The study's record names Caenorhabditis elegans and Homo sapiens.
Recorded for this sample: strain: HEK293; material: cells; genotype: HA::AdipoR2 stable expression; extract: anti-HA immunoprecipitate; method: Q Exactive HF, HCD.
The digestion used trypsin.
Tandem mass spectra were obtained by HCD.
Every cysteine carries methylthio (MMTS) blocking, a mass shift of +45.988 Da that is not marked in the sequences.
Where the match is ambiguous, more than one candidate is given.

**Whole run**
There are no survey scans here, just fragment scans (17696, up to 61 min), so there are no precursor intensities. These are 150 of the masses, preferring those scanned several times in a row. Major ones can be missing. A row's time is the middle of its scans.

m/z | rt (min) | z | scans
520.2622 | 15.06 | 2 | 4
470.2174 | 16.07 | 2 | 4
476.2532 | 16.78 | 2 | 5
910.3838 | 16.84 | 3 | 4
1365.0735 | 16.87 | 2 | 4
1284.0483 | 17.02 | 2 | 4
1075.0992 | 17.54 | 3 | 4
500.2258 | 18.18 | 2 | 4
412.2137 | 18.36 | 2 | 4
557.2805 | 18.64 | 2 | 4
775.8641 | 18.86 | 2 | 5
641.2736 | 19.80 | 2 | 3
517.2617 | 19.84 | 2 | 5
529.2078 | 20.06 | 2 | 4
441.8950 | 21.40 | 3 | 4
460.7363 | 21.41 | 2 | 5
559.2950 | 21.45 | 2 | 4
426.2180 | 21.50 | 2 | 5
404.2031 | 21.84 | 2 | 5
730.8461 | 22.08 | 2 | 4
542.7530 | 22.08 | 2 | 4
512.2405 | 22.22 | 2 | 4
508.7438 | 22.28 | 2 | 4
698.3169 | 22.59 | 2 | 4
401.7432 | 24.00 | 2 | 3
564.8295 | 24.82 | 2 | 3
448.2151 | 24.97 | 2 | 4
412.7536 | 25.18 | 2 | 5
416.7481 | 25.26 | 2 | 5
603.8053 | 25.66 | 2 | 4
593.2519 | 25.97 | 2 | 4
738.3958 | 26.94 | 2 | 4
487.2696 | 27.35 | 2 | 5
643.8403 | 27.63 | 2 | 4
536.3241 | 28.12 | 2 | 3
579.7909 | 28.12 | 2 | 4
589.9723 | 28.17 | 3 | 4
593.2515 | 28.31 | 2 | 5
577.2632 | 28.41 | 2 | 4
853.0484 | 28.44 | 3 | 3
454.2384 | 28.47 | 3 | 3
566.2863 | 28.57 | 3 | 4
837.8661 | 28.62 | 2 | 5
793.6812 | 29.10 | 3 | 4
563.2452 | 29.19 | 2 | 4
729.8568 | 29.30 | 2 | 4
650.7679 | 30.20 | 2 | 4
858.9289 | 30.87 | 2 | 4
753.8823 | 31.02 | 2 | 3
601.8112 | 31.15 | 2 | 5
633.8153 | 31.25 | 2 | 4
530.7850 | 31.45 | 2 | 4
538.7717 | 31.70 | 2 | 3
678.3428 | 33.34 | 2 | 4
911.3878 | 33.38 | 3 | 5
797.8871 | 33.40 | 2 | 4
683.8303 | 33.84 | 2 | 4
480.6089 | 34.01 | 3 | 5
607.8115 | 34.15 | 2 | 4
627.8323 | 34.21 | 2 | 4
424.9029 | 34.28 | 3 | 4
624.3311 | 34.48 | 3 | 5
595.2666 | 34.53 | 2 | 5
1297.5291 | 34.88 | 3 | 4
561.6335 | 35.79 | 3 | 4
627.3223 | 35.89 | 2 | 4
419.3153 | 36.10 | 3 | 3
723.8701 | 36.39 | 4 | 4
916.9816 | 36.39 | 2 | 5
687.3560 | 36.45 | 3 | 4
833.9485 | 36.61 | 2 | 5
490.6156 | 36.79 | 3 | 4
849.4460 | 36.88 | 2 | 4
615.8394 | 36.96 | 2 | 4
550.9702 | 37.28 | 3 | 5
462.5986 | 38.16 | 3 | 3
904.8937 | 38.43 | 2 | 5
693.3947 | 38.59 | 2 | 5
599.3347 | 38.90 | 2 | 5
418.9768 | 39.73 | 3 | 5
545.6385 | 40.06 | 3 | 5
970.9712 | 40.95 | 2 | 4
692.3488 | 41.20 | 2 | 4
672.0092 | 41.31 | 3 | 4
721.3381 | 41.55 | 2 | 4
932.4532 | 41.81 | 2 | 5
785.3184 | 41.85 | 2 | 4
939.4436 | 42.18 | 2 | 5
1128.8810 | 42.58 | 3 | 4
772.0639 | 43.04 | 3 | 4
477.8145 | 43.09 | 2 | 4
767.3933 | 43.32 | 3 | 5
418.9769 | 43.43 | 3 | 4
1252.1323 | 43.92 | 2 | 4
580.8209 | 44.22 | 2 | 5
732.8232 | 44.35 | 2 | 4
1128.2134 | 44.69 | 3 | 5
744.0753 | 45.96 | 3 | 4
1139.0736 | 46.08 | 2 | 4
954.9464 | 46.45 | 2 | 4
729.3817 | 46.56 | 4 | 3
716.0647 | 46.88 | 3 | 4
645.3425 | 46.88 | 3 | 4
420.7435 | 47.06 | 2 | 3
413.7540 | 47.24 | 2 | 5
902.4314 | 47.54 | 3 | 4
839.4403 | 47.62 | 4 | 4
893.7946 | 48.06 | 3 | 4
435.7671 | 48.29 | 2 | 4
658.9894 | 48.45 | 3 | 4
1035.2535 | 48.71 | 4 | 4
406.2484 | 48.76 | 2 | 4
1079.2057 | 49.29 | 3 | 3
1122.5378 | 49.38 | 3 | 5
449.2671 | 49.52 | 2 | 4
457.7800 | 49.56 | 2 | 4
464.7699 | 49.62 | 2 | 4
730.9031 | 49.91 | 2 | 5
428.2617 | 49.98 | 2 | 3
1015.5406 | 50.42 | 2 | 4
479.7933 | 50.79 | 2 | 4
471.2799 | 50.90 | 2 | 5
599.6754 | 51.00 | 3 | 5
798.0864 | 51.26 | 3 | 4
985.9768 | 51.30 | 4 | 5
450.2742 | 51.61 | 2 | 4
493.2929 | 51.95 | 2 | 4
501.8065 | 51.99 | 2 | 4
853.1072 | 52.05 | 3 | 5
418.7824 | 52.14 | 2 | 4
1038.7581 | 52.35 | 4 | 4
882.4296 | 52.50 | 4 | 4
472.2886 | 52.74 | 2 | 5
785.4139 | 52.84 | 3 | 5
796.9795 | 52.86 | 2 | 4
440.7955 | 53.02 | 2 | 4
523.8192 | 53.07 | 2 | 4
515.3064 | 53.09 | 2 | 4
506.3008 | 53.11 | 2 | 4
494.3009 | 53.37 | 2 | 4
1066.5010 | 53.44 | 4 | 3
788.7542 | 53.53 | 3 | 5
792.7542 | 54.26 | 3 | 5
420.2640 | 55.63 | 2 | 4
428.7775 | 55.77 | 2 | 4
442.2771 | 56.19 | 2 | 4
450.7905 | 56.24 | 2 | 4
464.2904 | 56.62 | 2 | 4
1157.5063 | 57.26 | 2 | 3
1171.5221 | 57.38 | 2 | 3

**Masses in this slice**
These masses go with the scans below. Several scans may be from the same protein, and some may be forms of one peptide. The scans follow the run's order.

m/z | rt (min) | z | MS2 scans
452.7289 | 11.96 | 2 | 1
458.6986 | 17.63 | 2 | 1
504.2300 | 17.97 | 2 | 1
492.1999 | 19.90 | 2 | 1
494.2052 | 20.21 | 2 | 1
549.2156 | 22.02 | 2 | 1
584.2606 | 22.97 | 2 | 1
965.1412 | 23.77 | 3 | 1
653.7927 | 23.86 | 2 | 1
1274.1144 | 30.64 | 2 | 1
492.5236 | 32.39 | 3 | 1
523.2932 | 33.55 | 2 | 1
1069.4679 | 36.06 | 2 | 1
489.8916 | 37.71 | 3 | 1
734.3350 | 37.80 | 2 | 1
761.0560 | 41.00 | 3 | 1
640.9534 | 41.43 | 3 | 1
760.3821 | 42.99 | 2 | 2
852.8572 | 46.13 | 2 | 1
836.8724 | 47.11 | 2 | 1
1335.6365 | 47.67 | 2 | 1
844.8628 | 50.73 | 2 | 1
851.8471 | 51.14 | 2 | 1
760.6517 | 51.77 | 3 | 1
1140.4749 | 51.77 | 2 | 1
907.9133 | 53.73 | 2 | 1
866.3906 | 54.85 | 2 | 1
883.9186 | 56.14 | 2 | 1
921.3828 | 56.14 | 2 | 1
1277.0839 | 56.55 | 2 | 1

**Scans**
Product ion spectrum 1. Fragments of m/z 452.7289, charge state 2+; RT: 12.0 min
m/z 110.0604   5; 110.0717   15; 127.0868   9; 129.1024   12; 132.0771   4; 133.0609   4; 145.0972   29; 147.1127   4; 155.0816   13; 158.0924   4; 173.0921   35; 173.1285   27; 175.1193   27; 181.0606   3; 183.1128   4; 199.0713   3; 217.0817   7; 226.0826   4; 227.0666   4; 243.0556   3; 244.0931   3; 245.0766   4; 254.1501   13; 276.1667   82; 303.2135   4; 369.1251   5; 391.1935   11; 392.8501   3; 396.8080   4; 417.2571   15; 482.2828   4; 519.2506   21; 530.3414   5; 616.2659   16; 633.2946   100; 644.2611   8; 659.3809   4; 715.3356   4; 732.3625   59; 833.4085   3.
Best hit: ATVNQDTR
Conf.: 99%
Source protein: Aspartate--tRNA ligase, cytoplasmic (DARS1, P14868)
Matched peaks: 145.0972 a2, 155.0816 b2-H2O, 158.0924 y1-NH3, 173.0921 b2, 175.1193 y1, 199.0713 int. DT-H2O, 217.0817 int. DT, 244.0931 int. QD, 254.1501 b3-H2O, 276.1667 y2, 391.1935 y3, 519.2506 y4, 616.2659 y5-NH3, 633.2946 y5, 715.3356 y6-NH3, 732.3625 y6, 833.4085 y7

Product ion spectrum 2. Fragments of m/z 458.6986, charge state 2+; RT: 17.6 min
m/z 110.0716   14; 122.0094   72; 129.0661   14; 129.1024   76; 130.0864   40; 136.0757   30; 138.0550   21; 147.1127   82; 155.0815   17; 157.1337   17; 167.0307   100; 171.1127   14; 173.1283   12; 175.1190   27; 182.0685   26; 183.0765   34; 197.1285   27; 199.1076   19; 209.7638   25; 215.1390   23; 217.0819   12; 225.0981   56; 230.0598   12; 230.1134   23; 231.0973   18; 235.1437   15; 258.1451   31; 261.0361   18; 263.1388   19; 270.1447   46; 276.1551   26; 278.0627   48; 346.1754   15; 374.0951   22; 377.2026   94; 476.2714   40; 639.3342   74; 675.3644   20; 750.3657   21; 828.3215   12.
Best hit: CQYVTEK
Conf.: 99%
Source protein: Fructose-bisphosphate aldolase A (ALDOA, P04075) (or a close relative)
Matched peaks: 122.0094 a1, 129.1024 y1-H2O, 130.0864 y1-NH3, 136.0757 Y immonium, 147.1127 y1, 231.0973 int. TE, 235.1437 int. YV-CO, 258.1451 y2-H2O, 261.0361 b2-NH3, 263.1388 int. YV, 276.1551 y2, 278.0627 b2, 377.2026 y3, 476.2714 y4, 639.3342 y5, 750.3657 y6-NH3

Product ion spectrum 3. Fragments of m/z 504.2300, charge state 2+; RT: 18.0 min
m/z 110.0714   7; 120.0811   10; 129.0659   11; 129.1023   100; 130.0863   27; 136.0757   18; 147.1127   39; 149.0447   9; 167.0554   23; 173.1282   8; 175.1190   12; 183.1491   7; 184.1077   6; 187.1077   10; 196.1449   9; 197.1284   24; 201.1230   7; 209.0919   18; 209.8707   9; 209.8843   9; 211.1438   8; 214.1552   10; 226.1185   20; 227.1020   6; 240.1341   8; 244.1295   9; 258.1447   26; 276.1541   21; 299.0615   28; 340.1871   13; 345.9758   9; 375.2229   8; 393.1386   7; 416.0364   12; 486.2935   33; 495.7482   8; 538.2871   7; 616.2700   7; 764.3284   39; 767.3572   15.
Best hit: DKCEPLEK
Conf.: 99%
Source protein: Alpha-1-acid glycoprotein 2 (ORM2, P19652) (or a close relative)
Matched peaks: 129.1023 y1-H2O, 130.0863 y1-NH3, 147.1127 y1, 226.1185 b2-H2O, 227.1020 b2-NH3, 244.1295 b2, 258.1447 y2-H2O, 276.1541 y2, 340.1871 int. EPL, 486.2935 y4, 764.3284 y6

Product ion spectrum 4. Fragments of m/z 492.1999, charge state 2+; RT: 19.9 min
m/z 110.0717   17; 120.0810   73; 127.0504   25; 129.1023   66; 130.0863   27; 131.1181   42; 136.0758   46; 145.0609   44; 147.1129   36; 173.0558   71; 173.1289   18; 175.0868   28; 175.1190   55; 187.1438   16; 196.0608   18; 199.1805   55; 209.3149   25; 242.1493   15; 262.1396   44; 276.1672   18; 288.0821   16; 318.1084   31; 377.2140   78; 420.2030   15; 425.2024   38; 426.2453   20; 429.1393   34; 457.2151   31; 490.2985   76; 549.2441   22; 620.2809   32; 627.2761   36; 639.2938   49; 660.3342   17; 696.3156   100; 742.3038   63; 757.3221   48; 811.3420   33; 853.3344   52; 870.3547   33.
Best hit: DGDGCITTR
Conf.: 99%
Source protein: Calmodulin-like protein 3 (CALML3, P27482)
Matched peaks: 145.0609 a2, 173.0558 b2, 175.1190 y1, 276.1672 y2, 288.0821 b3, 377.2140 y3, 490.2985 y4, 639.2938 y5, 696.3156 y6, 811.3420 y7

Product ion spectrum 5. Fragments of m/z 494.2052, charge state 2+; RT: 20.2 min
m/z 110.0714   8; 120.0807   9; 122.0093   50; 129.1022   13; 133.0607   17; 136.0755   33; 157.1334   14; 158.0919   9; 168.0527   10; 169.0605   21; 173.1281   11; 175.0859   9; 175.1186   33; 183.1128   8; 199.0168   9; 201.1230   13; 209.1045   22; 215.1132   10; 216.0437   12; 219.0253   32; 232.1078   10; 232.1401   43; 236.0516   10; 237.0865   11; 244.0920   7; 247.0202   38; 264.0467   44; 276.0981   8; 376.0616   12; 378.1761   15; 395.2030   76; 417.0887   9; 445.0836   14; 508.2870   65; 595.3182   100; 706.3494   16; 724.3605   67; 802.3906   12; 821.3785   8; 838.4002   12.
Best hit: CNESLYGR
Conf.: 99%
Source protein: Four and a half LIM domains protein 3 (FHL3, Q13643)
Matched peaks: 122.0093 a1, 136.0755 Y immonium, 158.0919 y1-NH3, 173.1281 int. SL-CO, 175.1186 y1, 183.1128 int. SL-H2O, 201.1230 int. SL, 215.1132 y2-NH3, 232.1401 y2, 236.0516 a2, 244.0920 int. NE, 247.0202 b2-NH3, 264.0467 b2, 376.0616 b3-NH3, 378.1761 y3-NH3, 395.2030 y3, 508.2870 y4, 595.3182 y5, 706.3494 y6-H2O, 724.3605 y6, 821.3785 y7-NH3, 838.4002 y7

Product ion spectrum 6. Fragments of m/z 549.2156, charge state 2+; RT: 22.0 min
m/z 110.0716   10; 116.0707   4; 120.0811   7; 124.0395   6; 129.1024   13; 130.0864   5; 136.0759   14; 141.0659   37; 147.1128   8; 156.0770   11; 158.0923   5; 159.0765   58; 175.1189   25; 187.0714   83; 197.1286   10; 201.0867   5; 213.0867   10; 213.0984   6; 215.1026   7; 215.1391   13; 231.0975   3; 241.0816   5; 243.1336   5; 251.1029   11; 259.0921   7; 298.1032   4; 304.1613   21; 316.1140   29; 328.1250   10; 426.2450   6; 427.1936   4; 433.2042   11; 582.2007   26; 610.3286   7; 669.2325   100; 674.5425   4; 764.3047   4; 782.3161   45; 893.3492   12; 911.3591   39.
Best hit: GEELSCEER
Conf.: 99%
Source protein: 14-3-3 protein sigma (SFN, P31947)
Matched peaks: 158.0923 y1-NH3, 159.0765 a2, 175.1189 y1, 187.0714 b2, 215.1391 int. EL-CO, 231.0975 int. EE-CO, 241.0816 int. EE-H2O, 243.1336 int. EL, 259.0921 int. EE, 298.1032 b3-H2O, 304.1613 y2, 316.1140 b3, 433.2042 y3, 582.2007 y4, 669.2325 y5, 764.3047 y6-H2O, 782.3161 y6, 893.3492 y7-H2O, 911.3591 y7

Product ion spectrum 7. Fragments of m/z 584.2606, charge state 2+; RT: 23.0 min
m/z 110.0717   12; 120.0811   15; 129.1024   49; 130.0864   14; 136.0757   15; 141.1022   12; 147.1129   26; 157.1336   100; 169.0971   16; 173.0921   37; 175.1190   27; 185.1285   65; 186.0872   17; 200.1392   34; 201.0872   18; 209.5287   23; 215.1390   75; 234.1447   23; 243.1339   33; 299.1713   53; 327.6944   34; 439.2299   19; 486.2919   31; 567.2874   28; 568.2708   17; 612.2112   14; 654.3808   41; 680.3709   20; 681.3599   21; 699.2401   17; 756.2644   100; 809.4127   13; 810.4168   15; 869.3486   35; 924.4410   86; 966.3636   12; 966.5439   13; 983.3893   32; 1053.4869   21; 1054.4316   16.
Best hit: IANLGSCNDSK
Conf.: 99%
Source protein: Protein S100-A14 (S100A14, Q9HCY8)
Matched peaks: 129.1024 y1-H2O, 130.0864 y1-NH3, 147.1129 y1, 157.1336 a2, 185.1285 b2, 186.0872 int. AN, 234.1447 y2, 299.1713 b3, 612.2112 y5, 699.2401 y6, 756.2644 y7, 869.3486 y8, 966.3636 y9-NH3, 983.3893 y9, 1054.4316 y10

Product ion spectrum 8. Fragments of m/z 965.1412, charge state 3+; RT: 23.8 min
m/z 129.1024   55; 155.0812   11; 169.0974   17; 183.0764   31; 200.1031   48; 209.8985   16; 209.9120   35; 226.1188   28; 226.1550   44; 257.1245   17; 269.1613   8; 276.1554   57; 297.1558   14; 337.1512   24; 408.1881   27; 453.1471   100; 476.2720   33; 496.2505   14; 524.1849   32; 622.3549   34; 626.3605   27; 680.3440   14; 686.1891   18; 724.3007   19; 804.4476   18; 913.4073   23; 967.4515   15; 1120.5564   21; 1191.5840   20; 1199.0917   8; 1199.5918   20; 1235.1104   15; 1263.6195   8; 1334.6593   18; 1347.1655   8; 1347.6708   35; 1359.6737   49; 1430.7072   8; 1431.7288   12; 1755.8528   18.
Best hit: AQGPAASAEEPKPVEAPAANSDQTVTVKE with an M+1 precursor
Conf.: 25%
Source protein: Brain acid soluble protein 1 (BASP1, P80723), if the peptide is right
Matched peaks: 155.0812 int. GP, 169.0974 int. PA, 183.0764 b2-NH3, 200.1031 b2, 226.1188 int. GPA, 226.1550 int. PK, 257.1245 b3, 276.1554 y2, 297.1558 int. GPAA, 337.1512 b4-NH3, 408.1881 b5-NH3, 476.2720 y4, 496.2505 b6, 622.3549 int. PKPVEA, 680.3440 y13 2+, 804.4476 y7, 1120.5564 y10, 1191.5840 y11, 1199.0917 y23 2+, 1199.5918 y23 2+ isotope, 1347.1655 y27 2+, 1347.6708 y27 2+ isotope, 1359.6737 y13, 1430.7072 y14

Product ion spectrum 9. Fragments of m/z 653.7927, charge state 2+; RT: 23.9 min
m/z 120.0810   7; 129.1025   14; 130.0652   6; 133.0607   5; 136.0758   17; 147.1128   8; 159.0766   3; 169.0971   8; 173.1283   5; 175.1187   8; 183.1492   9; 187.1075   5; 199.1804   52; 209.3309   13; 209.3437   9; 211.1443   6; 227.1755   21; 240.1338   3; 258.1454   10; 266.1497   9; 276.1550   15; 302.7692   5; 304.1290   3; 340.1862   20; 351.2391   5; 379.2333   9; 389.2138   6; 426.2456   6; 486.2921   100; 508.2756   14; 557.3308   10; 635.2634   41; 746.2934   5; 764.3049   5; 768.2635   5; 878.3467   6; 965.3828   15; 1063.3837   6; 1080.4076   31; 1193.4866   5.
Best hit: ILDSNEPCGGQK
Conf.: 99%
Source protein: Alpha-2-macroglobulin-like protein 1 (A2ML1, A8K2U0)
Matched peaks: 129.1025 y1-H2O, 147.1128 y1, 199.1804 a2, 227.1755 b2, 258.1454 y2-NH3, 389.2138 y4, 635.2634 y6, 746.2934 y7-H2O, 764.3049 y7, 878.3467 y8, 965.3828 y9, 1063.3837 y10-NH3, 1080.4076 y10, 1193.4866 y11

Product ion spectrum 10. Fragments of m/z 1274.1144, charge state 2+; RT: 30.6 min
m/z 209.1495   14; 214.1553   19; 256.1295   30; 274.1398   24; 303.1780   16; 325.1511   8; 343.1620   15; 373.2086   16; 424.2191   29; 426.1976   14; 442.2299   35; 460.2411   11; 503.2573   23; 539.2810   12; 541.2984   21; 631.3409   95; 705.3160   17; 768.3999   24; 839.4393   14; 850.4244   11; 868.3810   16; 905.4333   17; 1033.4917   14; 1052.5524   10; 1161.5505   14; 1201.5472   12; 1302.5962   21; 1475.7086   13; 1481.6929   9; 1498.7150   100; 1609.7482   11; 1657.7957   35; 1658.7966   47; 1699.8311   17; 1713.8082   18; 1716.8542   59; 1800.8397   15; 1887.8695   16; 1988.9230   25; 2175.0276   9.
Best hit: SSVVSVTSSSQPVTCNVAHPATNTK
Conf.: 99%
Matched peaks: 256.1295 b3-H2O, 274.1398 b3, 373.2086 b4, 442.2299 b5-H2O, 460.2411 b5, 541.2984 b6-H2O, 631.3409 y6, 768.3999 y7, 839.4393 y8, 1052.5524 y10, 1201.5472 y11, 1302.5962 y12, 1481.6929 y14-NH3, 1498.7150 y14, 1713.8082 y16, 1800.8397 y17, 1887.8695 y18, 1988.9230 y19, 2175.0276 y21

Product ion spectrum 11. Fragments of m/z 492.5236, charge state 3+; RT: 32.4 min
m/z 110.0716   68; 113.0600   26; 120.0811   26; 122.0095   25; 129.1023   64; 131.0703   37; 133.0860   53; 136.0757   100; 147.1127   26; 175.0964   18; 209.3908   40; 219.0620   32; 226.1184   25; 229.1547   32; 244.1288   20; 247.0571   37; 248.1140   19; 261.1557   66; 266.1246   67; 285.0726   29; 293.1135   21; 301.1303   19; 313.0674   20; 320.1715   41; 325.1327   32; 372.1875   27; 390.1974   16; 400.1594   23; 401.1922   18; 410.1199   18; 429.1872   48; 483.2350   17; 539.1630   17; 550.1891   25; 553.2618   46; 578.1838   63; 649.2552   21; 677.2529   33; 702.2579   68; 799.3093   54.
Best hit: GAHYCVPCYENK
Conf.: 99%
Source protein: Four and a half LIM domains protein 3 (FHL3, Q13643)
Matched peaks: 110.0716 H immonium, 129.1023 y1-H2O, 136.0757 Y immonium, 147.1127 y1, 219.0620 int. PC-CO, 244.1288 y2-NH3, 247.0571 int. PC, 248.1140 b3-H2O, 261.1557 y2, 266.1246 b3, 285.0726 int. YC-CO, 293.1135 int. YE, 301.1303 int. HY, 313.0674 int. YC, 372.1875 y3-H2O, 390.1974 y3, 400.1594 y6 2+, 401.1922 a4, 410.1199 int. PCY, 429.1872 b4, 539.1630 int. PCYE, 550.1891 a5, 553.2618 y4, 578.1838 b5, 649.2552 a6, 677.2529 b6, 702.2579 y5, 799.3093 y6

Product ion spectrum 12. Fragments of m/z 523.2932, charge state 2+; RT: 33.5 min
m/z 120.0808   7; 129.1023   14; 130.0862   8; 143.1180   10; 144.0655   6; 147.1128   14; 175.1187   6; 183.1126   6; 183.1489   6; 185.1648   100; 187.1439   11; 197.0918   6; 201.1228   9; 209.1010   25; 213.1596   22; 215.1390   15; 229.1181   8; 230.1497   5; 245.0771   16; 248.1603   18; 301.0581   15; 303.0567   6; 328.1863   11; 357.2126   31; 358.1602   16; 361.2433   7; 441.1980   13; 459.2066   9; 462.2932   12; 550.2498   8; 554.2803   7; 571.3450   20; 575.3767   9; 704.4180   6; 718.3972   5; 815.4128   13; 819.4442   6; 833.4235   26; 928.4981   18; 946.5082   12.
Best hit: VLDELT[Formyl]LSK
Conf.: 55%
Could also be: VLDELTLS[Formyl]K (prob. 35%)
The doubt is over which residue is modified.
Source protein: Keratin, type I cytoskeletal 13 (KRT13, P13646) (or a close relative), a common contaminant
Matched peaks (top candidate): 129.1023 y1-H2O, 130.0862 y1-NH3, 147.1128 y1, 183.1126 int. LS-H2O, 185.1648 a2, 201.1228 int. LS, 213.1596 b2, 229.1181 int. LD, 245.0771 int. DE, 328.1863 b3, 358.1602 int. LDE, 571.3450 y5-H2O, 718.3972 y6, 815.4128 y7-H2O, 833.4235 y7, 928.4981 y8-H2O, 946.5082 y8

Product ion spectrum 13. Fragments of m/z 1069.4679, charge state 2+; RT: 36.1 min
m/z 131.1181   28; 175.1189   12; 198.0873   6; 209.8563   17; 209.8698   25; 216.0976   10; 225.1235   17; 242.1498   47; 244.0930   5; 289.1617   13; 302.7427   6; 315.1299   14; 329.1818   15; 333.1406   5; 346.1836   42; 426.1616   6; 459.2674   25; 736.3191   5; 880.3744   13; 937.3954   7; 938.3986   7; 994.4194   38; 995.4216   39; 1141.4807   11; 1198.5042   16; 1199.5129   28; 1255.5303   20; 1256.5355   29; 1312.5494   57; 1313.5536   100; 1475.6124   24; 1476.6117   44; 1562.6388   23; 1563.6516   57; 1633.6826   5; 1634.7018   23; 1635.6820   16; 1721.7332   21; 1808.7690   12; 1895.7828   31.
Best hit: LQSSSASYGGGFGGGSCQLGGGR with an M+2 precursor
Conf.: 99%
Source protein: Keratin, type I cytoskeletal 13 (KRT13, P13646) (or a close relative), a common contaminant
Matched peaks: 175.1189 y1, 198.0873 int. QS-H2O, 216.0976 int. QS, 225.1235 b2-NH3, 242.1498 b2, 289.1617 y3, 329.1818 b3, 333.1406 int. SSSA, 346.1836 y4, 459.2674 y5, 736.3191 y7, 880.3744 y9, 937.3954 y10, 938.3986 y10 isotope, 994.4194 y11, 995.4216 y11 isotope, 1141.4807 y12, 1198.5042 y13, 1199.5129 y13 isotope, 1255.5303 y14, 1256.5355 y14 isotope, 1312.5494 y15, 1313.5536 y15 isotope, 1475.6124 y16, 1476.6117 y16 isotope, 1562.6388 y17, 1563.6516 y17 isotope, 1633.6826 y18

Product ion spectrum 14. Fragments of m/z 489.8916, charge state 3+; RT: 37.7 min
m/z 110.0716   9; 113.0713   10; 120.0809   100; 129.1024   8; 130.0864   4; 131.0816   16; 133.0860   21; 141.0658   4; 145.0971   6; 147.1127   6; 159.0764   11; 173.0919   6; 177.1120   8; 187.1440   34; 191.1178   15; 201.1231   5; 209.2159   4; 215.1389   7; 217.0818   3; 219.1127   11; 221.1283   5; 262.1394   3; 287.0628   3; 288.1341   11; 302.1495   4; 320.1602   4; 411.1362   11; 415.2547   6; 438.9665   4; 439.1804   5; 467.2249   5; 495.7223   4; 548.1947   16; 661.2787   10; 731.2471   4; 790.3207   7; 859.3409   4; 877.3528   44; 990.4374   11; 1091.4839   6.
Best hit: GTFATLSELHCDK
Conf.: 99%
Source protein: Hemoglobin subunit beta (HBB, P68871) (or a close relative)
Matched peaks: 110.0716 H immonium, 120.0809 F immonium, 129.1024 y1-H2O, 130.0864 y1-NH3, 131.0816 a2, 141.0658 b2-H2O, 145.0971 int. AT-CO, 147.1127 y1, 159.0764 b2, 173.0919 int. AT, 187.1440 int. TL-CO, 191.1178 int. FA-CO, 201.1231 int. LS, 215.1389 int. TL, 217.0818 int. SE, 219.1127 int. FA, 262.1394 y2, 287.0628 int. HC, 288.1341 b3-H2O, 302.1495 int. TFA-H2O, 320.1602 int. TFA, 411.1362 y3, 439.1804 y7 2+, 467.2249 int. SELH, 495.7223 y8 2+, 548.1947 y4, 661.2787 y5, 790.3207 y6, 859.3409 y7-H2O, 877.3528 y7, 990.4374 y8, 1091.4839 y9

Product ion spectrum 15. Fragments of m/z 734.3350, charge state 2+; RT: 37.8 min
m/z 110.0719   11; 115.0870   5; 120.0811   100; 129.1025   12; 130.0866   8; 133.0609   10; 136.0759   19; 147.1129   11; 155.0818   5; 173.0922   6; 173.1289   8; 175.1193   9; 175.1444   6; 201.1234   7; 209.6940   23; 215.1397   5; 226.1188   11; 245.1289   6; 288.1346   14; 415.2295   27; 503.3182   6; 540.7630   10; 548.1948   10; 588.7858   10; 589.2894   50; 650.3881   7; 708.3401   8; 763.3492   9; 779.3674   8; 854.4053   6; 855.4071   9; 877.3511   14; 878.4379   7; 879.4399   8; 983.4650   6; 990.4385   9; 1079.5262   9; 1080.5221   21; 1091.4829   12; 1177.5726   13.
Same neutral mass as scan 14, in a different charge state and at about the same time. Shared peaks include scan 14's y1, y4, y7, y8 and y9.
Best hit: GTFATLSELHCDK
Conf.: 90%
Source protein: Hemoglobin subunit beta (HBB, P68871) (or a close relative)
Matched peaks: 110.0719 H immonium, 120.0811 F immonium, 129.1025 y1-H2O, 130.0866 y1-NH3, 147.1129 y1, 288.1346 b3-H2O, 548.1948 y4, 877.3511 y7, 990.4385 y8, 1091.4829 y9

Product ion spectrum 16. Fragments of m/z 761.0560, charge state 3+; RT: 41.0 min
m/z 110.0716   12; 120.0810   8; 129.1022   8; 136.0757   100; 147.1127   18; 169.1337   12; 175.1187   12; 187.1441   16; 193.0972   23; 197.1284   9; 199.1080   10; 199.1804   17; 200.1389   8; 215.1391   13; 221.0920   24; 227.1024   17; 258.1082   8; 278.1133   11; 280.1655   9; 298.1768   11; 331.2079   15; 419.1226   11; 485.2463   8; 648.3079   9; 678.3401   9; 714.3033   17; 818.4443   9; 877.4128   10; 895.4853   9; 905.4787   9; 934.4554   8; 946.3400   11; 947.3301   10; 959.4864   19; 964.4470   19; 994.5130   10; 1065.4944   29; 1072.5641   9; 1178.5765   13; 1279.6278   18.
Best hit: IITHPNFNGNTLDND[Dehydrated]IM[Oxidation]LIK
Conf.: 20%
Could also be: IITHPNFNGNTLD[Dehydrated]NDIM[Oxidation]LIK (prob. 20%)
The doubt is over which residue is modified.
Source protein: Trypsin (P00761, Sus scrofa), a common contaminant, if the peptide is right
Matched peaks (top candidate): 110.0716 H immonium, 120.0810 F immonium, 129.1022 y1-H2O, 147.1127 y1, 187.1441 y3 2+, 199.1804 a2, 895.4853 y8-CH4SO, 959.4864 y8, 994.5130 b9, 1072.5641 y9

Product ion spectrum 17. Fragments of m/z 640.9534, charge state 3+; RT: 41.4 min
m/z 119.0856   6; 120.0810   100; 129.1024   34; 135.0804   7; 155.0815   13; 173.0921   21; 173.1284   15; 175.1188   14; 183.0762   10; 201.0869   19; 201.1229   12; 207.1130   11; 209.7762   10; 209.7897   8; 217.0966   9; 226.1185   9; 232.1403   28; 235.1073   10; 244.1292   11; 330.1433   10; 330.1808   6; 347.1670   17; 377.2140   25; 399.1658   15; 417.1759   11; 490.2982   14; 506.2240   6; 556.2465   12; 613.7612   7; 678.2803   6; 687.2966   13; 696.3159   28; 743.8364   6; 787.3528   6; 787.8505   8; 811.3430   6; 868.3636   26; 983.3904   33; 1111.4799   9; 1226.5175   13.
Relative to scan 4, the neutral mass is about 937.45 Da heavier. Recurring here: that scan's y1, y3, y4, y6 and y7.
Best hit: EAFSLFDKDGDGCITTR
Conf.: 99%
Source protein: Calmodulin-like protein 3 (CALML3, P27482)
Matched peaks: 120.0810 F immonium, 173.0921 a2, 173.1284 int. SL-CO, 175.1188 y1, 183.0762 b2-H2O, 201.0869 b2, 201.1229 int. SL, 207.1130 int. FS-CO, 217.0966 int. FS-H2O, 235.1073 int. FS, 244.1292 int. DK, 330.1433 b3-H2O, 377.2140 y3, 417.1759 b4-H2O, 490.2982 y4, 506.2240 int. FDKD, 556.2465 y10 2+, 613.7612 y11 2+, 687.2966 y12 2+, 696.3159 y6, 743.8364 y13 2+, 787.3528 y14 2+, 787.8505 y14 2+ isotope, 811.3430 y7, 868.3636 y8, 983.3904 y9, 1111.4799 y10, 1226.5175 y11

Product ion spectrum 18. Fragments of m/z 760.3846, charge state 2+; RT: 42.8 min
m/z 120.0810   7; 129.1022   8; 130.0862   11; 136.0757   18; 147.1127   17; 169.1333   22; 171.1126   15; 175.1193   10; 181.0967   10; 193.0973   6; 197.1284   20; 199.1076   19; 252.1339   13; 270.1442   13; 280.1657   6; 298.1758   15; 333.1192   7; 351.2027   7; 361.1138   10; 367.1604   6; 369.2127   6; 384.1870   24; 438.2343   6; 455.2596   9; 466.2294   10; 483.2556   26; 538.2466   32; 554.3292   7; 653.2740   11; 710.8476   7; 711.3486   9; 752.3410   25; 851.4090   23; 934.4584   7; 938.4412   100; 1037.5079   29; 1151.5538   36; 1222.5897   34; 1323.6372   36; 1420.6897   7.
Best hit: VPTANVSVVDLTCR
Conf.: 99%
Source protein: Glyceraldehyde-3-phosphate dehydrogenase (GAPDH, P04406)
Matched peaks: 169.1333 a2, 171.1126 int. PT-CO, 175.1193 y1, 181.0967 int. PT-H2O, 197.1284 b2, 199.1076 int. PT, 252.1339 int. PTA-H2O, 270.1442 int. PTA, 280.1657 b3-H2O, 298.1758 b3, 351.2027 b4-H2O, 369.2127 b4, 384.1870 int. PTAN, 455.2596 a5, 466.2294 b5-NH3, 483.2556 b5, 538.2466 y4, 653.2740 y5, 710.8476 y13 2+, 711.3486 y13 2+ isotope, 752.3410 y6, 851.4090 y7, 938.4412 y8, 1037.5079 y9, 1151.5538 y10, 1222.5897 y11, 1323.6372 y12, 1420.6897 y13

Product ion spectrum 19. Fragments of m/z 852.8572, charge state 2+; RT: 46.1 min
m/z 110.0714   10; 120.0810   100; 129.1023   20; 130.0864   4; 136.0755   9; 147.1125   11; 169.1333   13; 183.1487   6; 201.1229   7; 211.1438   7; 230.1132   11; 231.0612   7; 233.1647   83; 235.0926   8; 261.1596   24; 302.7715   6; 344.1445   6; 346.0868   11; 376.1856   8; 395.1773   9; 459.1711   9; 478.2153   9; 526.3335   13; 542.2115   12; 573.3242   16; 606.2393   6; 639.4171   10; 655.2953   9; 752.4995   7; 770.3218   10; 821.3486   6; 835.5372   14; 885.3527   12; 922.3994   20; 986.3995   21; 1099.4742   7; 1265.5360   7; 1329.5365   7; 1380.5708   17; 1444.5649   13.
Best hit: FLDDDLTDDIM[Oxidation]CVK
Conf.: 90%
Source protein: Alpha-lactalbumin (LALBA, P00711, Bos taurus), a common contaminant
Matched peaks: 120.0810 F immonium, 129.1023 y1-H2O, 130.0864 y1-NH3, 147.1125 y1, 231.0612 int. DD, 233.1647 a2, 261.1596 b2, 344.1445 int. LDD, 346.0868 int. DDD, 376.1856 b3, 395.1773 y3, 459.1711 int. LDDD, 478.2153 y4-CH4SO, 542.2115 y4, 606.2393 b5, 655.2953 y5, 770.3218 y6, 821.3486 y7-CH4SO, 885.3527 y7, 922.3994 y8-CH4SO, 986.3995 y8, 1099.4742 y9, 1265.5360 y11-CH4SO, 1329.5365 y11, 1380.5708 y12-CH4SO, 1444.5649 y12

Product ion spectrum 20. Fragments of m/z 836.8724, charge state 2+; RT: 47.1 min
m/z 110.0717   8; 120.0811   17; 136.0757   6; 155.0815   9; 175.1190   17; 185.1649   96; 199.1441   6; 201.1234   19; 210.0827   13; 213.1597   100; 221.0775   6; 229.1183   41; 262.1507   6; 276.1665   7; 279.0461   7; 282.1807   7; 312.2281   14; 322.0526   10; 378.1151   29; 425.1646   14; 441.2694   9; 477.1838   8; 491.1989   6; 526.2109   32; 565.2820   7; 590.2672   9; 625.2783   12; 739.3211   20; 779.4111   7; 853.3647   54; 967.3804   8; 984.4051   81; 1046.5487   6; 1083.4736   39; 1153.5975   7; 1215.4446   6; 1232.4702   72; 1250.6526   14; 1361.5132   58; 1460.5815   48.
Best hit: LVVECVMNNVTCTR
Conf.: 99%
Source protein: Fatty acid-binding protein 5 (FABP5, Q01469)
Matched peaks: 175.1190 y1, 185.1649 a2, 199.1441 int. VV, 201.1234 int. VT, 213.1597 b2, 229.1183 int. VE, 276.1665 y2, 279.0461 int. EC, 312.2281 b3, 378.1151 int. VEC, 425.1646 y3, 441.2694 b4, 477.1838 int. VVEC, 526.2109 y4, 590.2672 b5, 625.2783 y5, 739.3211 y6, 853.3647 y7, 967.3804 y8-NH3, 984.4051 y8, 1083.4736 y9, 1215.4446 y10-NH3, 1232.4702 y10, 1361.5132 y11, 1460.5815 y12

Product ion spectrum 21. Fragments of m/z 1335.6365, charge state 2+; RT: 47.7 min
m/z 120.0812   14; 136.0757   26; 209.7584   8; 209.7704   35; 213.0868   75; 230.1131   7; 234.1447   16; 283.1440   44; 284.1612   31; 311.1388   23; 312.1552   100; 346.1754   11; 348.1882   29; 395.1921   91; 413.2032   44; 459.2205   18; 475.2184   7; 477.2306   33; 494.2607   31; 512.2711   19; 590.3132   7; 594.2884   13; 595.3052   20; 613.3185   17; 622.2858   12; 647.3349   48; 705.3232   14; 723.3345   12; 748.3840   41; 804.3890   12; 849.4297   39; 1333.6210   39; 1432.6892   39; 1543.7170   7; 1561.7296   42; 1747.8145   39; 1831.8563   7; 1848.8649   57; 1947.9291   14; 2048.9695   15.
Best hit: YFPDVTVTWEVD[Dehydrated]GTTQTTGIENSK
Conf.: 55%
Could also be: YFPDVTVTWEVDGT[Dehydrated]TQTTGIENSK (prob. 20%); YFPDVTVTWEVDGTT[Dehydrated]QTTGIENSK (prob. 15%)
The doubt is over which residue is modified.
Matched peaks (top candidate): 120.0812 F immonium, 136.0757 Y immonium, 213.0868 int. PD, 230.1131 int. TQ, 234.1447 y2, 283.1440 a2, 311.1388 b2, 312.1552 int. PDV, 348.1882 y3, 413.2032 int. PDVT, 459.2205 y4-H2O, 477.2306 y4, 512.2711 int. PDVTV, 590.3132 y5, 594.2884 a5, 613.3185 int. PDVTVT, 622.2858 b5, 647.3349 y6, 705.3232 b6-H2O, 723.3345 b6, 748.3840 y7, 804.3890 b7-H2O, 849.4297 y8, 1333.6210 y13, 1432.6892 y14, 1543.7170 y15-H2O, 1561.7296 y15, 1747.8145 y16, 1848.8649 y17, 1947.9291 y18, 2048.9695 y19

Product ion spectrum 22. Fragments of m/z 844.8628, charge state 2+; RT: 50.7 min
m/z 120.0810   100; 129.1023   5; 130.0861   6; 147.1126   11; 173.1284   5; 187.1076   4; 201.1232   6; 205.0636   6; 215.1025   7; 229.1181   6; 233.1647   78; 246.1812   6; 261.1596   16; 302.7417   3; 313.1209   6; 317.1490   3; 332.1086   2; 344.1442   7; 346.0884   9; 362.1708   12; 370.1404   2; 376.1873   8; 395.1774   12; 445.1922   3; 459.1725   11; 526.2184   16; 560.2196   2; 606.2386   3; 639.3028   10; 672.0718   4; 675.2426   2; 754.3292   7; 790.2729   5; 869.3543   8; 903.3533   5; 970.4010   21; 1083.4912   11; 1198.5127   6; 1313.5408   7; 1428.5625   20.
Compared with scan 19, this peptide measures about 15.99 Da lighter. Recurring here: that scan's b2, b3, b5, y1 and y3. Shifted by that mass: scan 19's y4 to 526.2184, y5 to 639.3028, y6 to 754.3292, y7 to 869.3543, y8 to 970.4010.
Best hit: FLDDDLTDDIMCVK
Conf.: 99%
Source protein: Alpha-lactalbumin (LALBA, P00711, Bos taurus), a common contaminant
Matched peaks: 120.0810 F immonium, 129.1023 y1-H2O, 130.0861 y1-NH3, 147.1126 y1, 201.1232 int. LD-CO, 229.1181 int. LD, 233.1647 a2, 246.1812 y2, 261.1596 b2, 332.1086 int. TDD, 344.1442 int. LDD, 346.0884 int. DDD, 376.1873 b3, 395.1774 y3, 445.1922 int. DDLT, 459.1725 int. LDDD, 526.2184 y4, 606.2386 b5, 639.3028 y5, 754.3292 y6, 869.3543 y7, 970.4010 y8, 1083.4912 y9, 1198.5127 y10, 1313.5408 y11, 1428.5625 y12

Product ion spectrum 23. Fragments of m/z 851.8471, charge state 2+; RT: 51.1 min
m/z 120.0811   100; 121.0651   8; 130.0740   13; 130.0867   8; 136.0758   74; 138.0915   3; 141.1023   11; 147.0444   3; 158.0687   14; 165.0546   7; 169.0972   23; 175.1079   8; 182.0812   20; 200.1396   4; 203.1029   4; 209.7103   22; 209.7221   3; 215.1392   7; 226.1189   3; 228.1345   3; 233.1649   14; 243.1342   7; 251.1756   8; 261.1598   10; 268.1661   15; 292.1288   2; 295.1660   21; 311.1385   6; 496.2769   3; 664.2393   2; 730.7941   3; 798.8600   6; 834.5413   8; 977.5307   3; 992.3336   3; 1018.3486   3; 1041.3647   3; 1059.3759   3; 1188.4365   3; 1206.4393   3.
Best hit: no peptide assigned

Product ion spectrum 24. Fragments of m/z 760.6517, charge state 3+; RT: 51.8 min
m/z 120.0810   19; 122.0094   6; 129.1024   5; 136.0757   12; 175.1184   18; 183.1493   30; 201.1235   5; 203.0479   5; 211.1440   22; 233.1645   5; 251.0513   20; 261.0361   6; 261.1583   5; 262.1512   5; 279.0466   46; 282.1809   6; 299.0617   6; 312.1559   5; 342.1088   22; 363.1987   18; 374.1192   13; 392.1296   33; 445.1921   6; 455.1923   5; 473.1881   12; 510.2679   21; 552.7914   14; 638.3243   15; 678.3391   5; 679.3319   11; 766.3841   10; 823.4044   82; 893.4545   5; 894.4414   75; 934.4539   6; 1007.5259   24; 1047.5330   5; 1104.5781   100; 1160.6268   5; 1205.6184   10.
Best hit: ECLVCTGCQTPLAGQQFTSR
Conf.: 99%
Source protein: Four and a half LIM domains protein 3 (FHL3, Q13643)
Matched peaks: 120.0810 F immonium, 175.1184 y1, 183.1493 int. PL-CO, 211.1440 int. PL, 251.0513 a2, 261.0361 b2-H2O, 262.1512 y2, 279.0466 b2, 282.1809 int. PLA, 363.1987 y3, 374.1192 b3-H2O, 392.1296 b3, 473.1881 b4-H2O, 510.2679 y4, 552.7914 y10 2+, 638.3243 y5, 766.3841 y6, 823.4044 y7, 894.4414 y8, 1007.5259 y9, 1104.5781 y10, 1205.6184 y11

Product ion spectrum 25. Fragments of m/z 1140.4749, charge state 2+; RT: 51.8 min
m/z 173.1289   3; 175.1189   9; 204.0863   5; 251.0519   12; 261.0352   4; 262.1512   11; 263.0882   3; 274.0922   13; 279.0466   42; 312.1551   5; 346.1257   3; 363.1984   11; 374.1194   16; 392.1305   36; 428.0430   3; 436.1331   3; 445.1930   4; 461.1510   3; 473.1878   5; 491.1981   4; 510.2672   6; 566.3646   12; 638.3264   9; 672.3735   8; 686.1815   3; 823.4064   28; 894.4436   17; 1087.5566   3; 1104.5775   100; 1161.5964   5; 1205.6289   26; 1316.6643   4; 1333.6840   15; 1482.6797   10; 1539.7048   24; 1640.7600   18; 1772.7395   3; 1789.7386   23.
The same neutral mass as scan 24, in a different charge state and at about the same time. Recurring here: that scan's y2, y3, y4, y5, y7, y8, y10 and y11.
Best hit: ECLVCTGCQTPLAGQQFTSR
Conf.: 99%
Source protein: Four and a half LIM domains protein 3 (FHL3, Q13643)
Matched peaks: 175.1189 y1, 251.0519 a2, 261.0352 b2-H2O, 262.1512 y2, 263.0882 int. CL, 279.0466 b2, 363.1984 y3, 374.1194 b3-H2O, 392.1305 b3, 436.1331 int. TGCQ, 473.1878 b4-H2O, 491.1981 b4, 510.2672 y4, 638.3264 y5, 823.4064 y7, 894.4436 y8, 1087.5566 y10-NH3, 1104.5775 y10, 1205.6289 y11, 1316.6643 y12-NH3, 1333.6840 y12, 1482.6797 y13, 1539.7048 y14, 1640.7600 y15, 1789.7386 y16

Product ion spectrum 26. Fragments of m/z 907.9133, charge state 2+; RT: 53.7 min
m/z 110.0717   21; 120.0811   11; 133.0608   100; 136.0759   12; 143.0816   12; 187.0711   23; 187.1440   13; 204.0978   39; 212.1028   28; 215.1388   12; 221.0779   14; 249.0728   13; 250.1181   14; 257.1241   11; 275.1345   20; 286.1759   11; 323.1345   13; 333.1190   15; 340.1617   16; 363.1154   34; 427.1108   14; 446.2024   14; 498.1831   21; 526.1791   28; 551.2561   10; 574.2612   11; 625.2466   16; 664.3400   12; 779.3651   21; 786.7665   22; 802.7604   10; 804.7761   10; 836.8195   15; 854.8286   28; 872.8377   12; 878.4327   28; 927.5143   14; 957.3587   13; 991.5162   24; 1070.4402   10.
Best hit: VCNYVNW[Dioxidation]IQQTIAAN
Conf.: 90%
Source protein: Trypsin (P00761, Sus scrofa), a common contaminant
Matched peaks: 133.0608 y1, 136.0759 Y immonium, 143.0816 int. AA, 187.0711 y2-NH3, 187.1440 int. TI-CO, 204.0978 y2, 215.1388 int. TI, 221.0779 a2, 249.0728 b2, 257.1241 y3-H2O, 275.1345 y3, 286.1759 int. TIA, 333.1190 int. NW[Dioxidation], 363.1154 b3, 427.1108 int. CNY, 446.2024 int. NW[Dioxidation]I, 498.1831 a4, 526.1791 b4, 574.2612 int. NW[Dioxidation]IQ, 625.2466 b5, 957.3587 b7, 1070.4402 b8

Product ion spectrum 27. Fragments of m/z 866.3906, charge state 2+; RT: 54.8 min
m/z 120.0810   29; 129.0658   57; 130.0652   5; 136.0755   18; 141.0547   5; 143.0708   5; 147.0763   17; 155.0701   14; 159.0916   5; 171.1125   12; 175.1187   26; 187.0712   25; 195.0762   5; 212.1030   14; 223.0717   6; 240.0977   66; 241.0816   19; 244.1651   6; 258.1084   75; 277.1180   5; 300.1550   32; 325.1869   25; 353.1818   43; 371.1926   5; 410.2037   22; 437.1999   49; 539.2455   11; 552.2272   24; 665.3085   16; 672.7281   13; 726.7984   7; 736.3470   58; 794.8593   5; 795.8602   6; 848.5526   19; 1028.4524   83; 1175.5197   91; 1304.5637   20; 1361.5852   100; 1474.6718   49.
Best hit: EQLGEFYEALDCLR
Conf.: 99%
Source protein: Alpha-1-acid glycoprotein 1 (ORM1, P02763)
Matched peaks: 120.0810 F immonium, 136.0755 Y immonium, 171.1125 int. LG, 175.1187 y1, 187.0712 int. GE, 240.0977 b2-H2O, 241.0816 b2-NH3, 258.1084 b2, 277.1180 int. EF, 300.1550 int. LGE, 353.1818 b3-H2O, 371.1926 b3, 410.2037 b4-H2O, 437.1999 y3, 539.2455 b5-H2O, 552.2272 y4, 665.3085 y5, 736.3470 y6, 1028.4524 y8, 1175.5197 y9, 1304.5637 y10, 1361.5852 y11, 1474.6718 y12

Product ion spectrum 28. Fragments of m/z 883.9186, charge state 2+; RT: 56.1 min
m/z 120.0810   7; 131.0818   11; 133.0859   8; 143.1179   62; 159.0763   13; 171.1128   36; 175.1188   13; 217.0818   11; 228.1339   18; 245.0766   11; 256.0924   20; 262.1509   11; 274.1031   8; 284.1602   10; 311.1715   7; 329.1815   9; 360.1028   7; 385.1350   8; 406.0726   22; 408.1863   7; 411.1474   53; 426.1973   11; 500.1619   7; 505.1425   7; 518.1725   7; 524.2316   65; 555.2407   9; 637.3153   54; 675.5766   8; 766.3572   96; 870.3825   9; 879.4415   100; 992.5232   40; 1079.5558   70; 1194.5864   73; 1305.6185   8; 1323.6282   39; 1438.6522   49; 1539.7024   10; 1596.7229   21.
Best hit: GLGTDEDSLIEIICSR
Conf.: 99%
Source protein: Annexin A2 (ANXA2, P07355) (or a close relative)
Matched peaks: 131.0818 int. GT-CO, 143.1179 a2, 159.0763 int. GT, 171.1128 b2, 175.1188 y1, 217.0818 int. TD, 228.1339 b3, 245.0766 int. DE, 256.0924 int. GTD-H2O, 262.1509 y2, 274.1031 int. GTD, 311.1715 b4-H2O, 329.1815 b4, 360.1028 int. DED, 411.1474 y3, 426.1973 b5-H2O, 524.2316 y4, 555.2407 b6-H2O, 637.3153 y5, 766.3572 y6, 870.3825 b9-H2O, 879.4415 y7, 992.5232 y8, 1079.5558 y9, 1194.5864 y10, 1305.6185 y11-H2O, 1323.6282 y11, 1438.6522 y12, 1539.7024 y13, 1596.7229 y14

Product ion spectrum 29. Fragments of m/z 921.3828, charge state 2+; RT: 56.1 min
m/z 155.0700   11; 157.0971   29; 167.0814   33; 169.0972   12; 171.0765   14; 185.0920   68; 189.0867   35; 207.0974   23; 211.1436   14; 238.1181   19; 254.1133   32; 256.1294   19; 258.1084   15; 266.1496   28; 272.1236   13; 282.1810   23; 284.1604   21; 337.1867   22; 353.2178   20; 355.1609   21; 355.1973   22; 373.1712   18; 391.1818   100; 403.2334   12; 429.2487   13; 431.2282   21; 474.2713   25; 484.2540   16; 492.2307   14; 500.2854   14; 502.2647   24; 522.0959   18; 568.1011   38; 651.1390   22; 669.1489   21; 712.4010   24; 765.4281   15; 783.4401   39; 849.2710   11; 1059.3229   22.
Best hit: APSVFPLAPCCGDTPSST
Conf.: 99%
Matched peaks: 157.0971 int. PS-CO, 167.0814 int. PS-H2O, 169.0972 b2, 185.0920 int. PS, 189.0867 y2-H2O, 207.0974 y2, 211.1436 int. PL, 238.1181 b3-H2O, 254.1133 int. PSS-H2O, 256.1294 b3, 266.1496 int. PSV-H2O, 272.1236 int. PSS, 282.1810 int. PLA, 284.1604 int. PSV, 337.1867 b4-H2O, 355.1973 b4, 373.1712 y4-H2O, 391.1818 y4, 429.2487 int. FPLA, 431.2282 int. PSVF, 474.2713 a5, 484.2540 b5-H2O, 492.2307 y5, 502.2647 b5, 568.1011 int. PCCGD, 669.1489 int. PCCGDT, 712.4010 b7, 765.4281 b8-H2O, 783.4401 b8, 1059.3229 y10

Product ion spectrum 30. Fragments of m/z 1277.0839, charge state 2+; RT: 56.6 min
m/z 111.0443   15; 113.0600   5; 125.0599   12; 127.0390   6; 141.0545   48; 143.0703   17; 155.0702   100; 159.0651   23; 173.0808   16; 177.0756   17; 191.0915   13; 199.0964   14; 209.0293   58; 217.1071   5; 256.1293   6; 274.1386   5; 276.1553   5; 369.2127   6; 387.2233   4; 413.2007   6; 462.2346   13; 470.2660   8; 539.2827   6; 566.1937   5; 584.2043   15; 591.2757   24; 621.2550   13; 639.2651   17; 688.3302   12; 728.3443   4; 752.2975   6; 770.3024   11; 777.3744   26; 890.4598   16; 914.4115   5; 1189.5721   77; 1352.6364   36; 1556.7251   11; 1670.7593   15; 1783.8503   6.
Best hit: SVSLTCMINGFYPSDISVEWEK with an M+2 precursor
Conf.: 99%
Matched peaks: 256.1293 b3-H2O, 274.1386 b3, 276.1553 y2, 369.2127 b4-H2O, 387.2233 b4, 413.2007 int. PSDI, 462.2346 y3, 591.2757 y4, 777.3744 y6, 890.4598 y7, 1189.5721 y10, 1352.6364 y11, 1556.7251 y13, 1670.7593 y14, 1783.8503 y15

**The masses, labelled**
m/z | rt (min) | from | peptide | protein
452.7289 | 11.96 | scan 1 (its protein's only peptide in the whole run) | ATVNQDTR | DARS1 (rests on one peptide)
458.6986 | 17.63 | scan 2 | CQYVTEK | ALDOA (or a close relative)
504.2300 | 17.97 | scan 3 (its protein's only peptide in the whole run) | DKCEPLEK | ORM2 (or a close relative) (rests on one peptide)
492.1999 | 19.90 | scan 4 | DGDGCITTR | CALML3
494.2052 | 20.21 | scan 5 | CNESLYGR | FHL3
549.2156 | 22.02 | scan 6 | GEELSCEER | SFN
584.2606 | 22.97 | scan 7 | IANLGSCNDSK | S100A14
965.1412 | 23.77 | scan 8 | AQGPAASAEEPKPVEAPAANSDQTVTVKE with an M+1 precursor (only a guess) | BASP1, if the peptide is right
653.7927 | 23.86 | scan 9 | ILDSNEPCGGQK | A2ML1
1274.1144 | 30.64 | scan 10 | SSVVSVTSSSQPVTCNVAHPATNTK | -
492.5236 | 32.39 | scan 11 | GAHYCVPCYENK | FHL3
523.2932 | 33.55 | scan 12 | VLDELT[Formyl]LSK (site uncertain) | KRT13 (or a close relative), a contaminant
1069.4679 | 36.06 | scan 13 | LQSSSASYGGGFGGGSCQLGGGR with an M+2 precursor | KRT13 (or a close relative), a contaminant
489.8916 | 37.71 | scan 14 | GTFATLSELHCDK | HBB (or a close relative)
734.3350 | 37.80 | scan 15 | GTFATLSELHCDK | HBB (or a close relative)
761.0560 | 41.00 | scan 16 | IITHPNFNGNTLDND[Dehydrated]IM[Oxidation]LIK (only a guess) | Trypsin (P00761) of Sus scrofa, a contaminant, if the peptide is right
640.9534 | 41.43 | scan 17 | EAFSLFDKDGDGCITTR | CALML3
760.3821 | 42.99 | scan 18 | VPTANVSVVDLTCR | GAPDH
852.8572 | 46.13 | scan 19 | FLDDDLTDDIM[Oxidation]CVK | LALBA of Bos taurus, a contaminant
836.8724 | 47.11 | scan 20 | LVVECVMNNVTCTR | FABP5
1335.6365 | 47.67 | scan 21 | YFPDVTVTWEVD[Dehydrated]GTTQTTGIENSK (site uncertain) | -
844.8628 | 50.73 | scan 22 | FLDDDLTDDIMCVK | LALBA of Bos taurus, a contaminant
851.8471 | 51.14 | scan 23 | unknown | -
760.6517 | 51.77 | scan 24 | ECLVCTGCQTPLAGQQFTSR | FHL3
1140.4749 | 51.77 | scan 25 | ECLVCTGCQTPLAGQQFTSR | FHL3
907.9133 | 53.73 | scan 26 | VCNYVNW[Dioxidation]IQQTIAAN | Trypsin (P00761) of Sus scrofa, a contaminant
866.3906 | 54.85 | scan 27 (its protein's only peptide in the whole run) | EQLGEFYEALDCLR | ORM1 (rests on one peptide)
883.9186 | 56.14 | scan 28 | GLGTDEDSLIEIICSR | ANXA2 (or a close relative)
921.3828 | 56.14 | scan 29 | APSVFPLAPCCGDTPSST | -
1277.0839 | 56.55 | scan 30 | SVSLTCMINGFYPSDISVEWEK with an M+2 precursor | -

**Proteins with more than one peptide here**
- Scans 4 and 17: 2 peptides of Calmodulin-like protein 3 (CALML3, P27482). These scans cover residues 15-31 of its 149 residues.
- Scans 5, 11, 24 and 25: 3 peptides of Four and a half LIM domains protein 3 (FHL3, Q13643). These scans cover residues 10-17, 146-157 and 184-203 of its 280 residues.
- Scans 12 and 13: 2 peptides of Keratin, type I cytoskeletal 13 (KRT13, P13646), a common contaminant. These scans cover residues 5-27 and 214-222 of its 458 residues.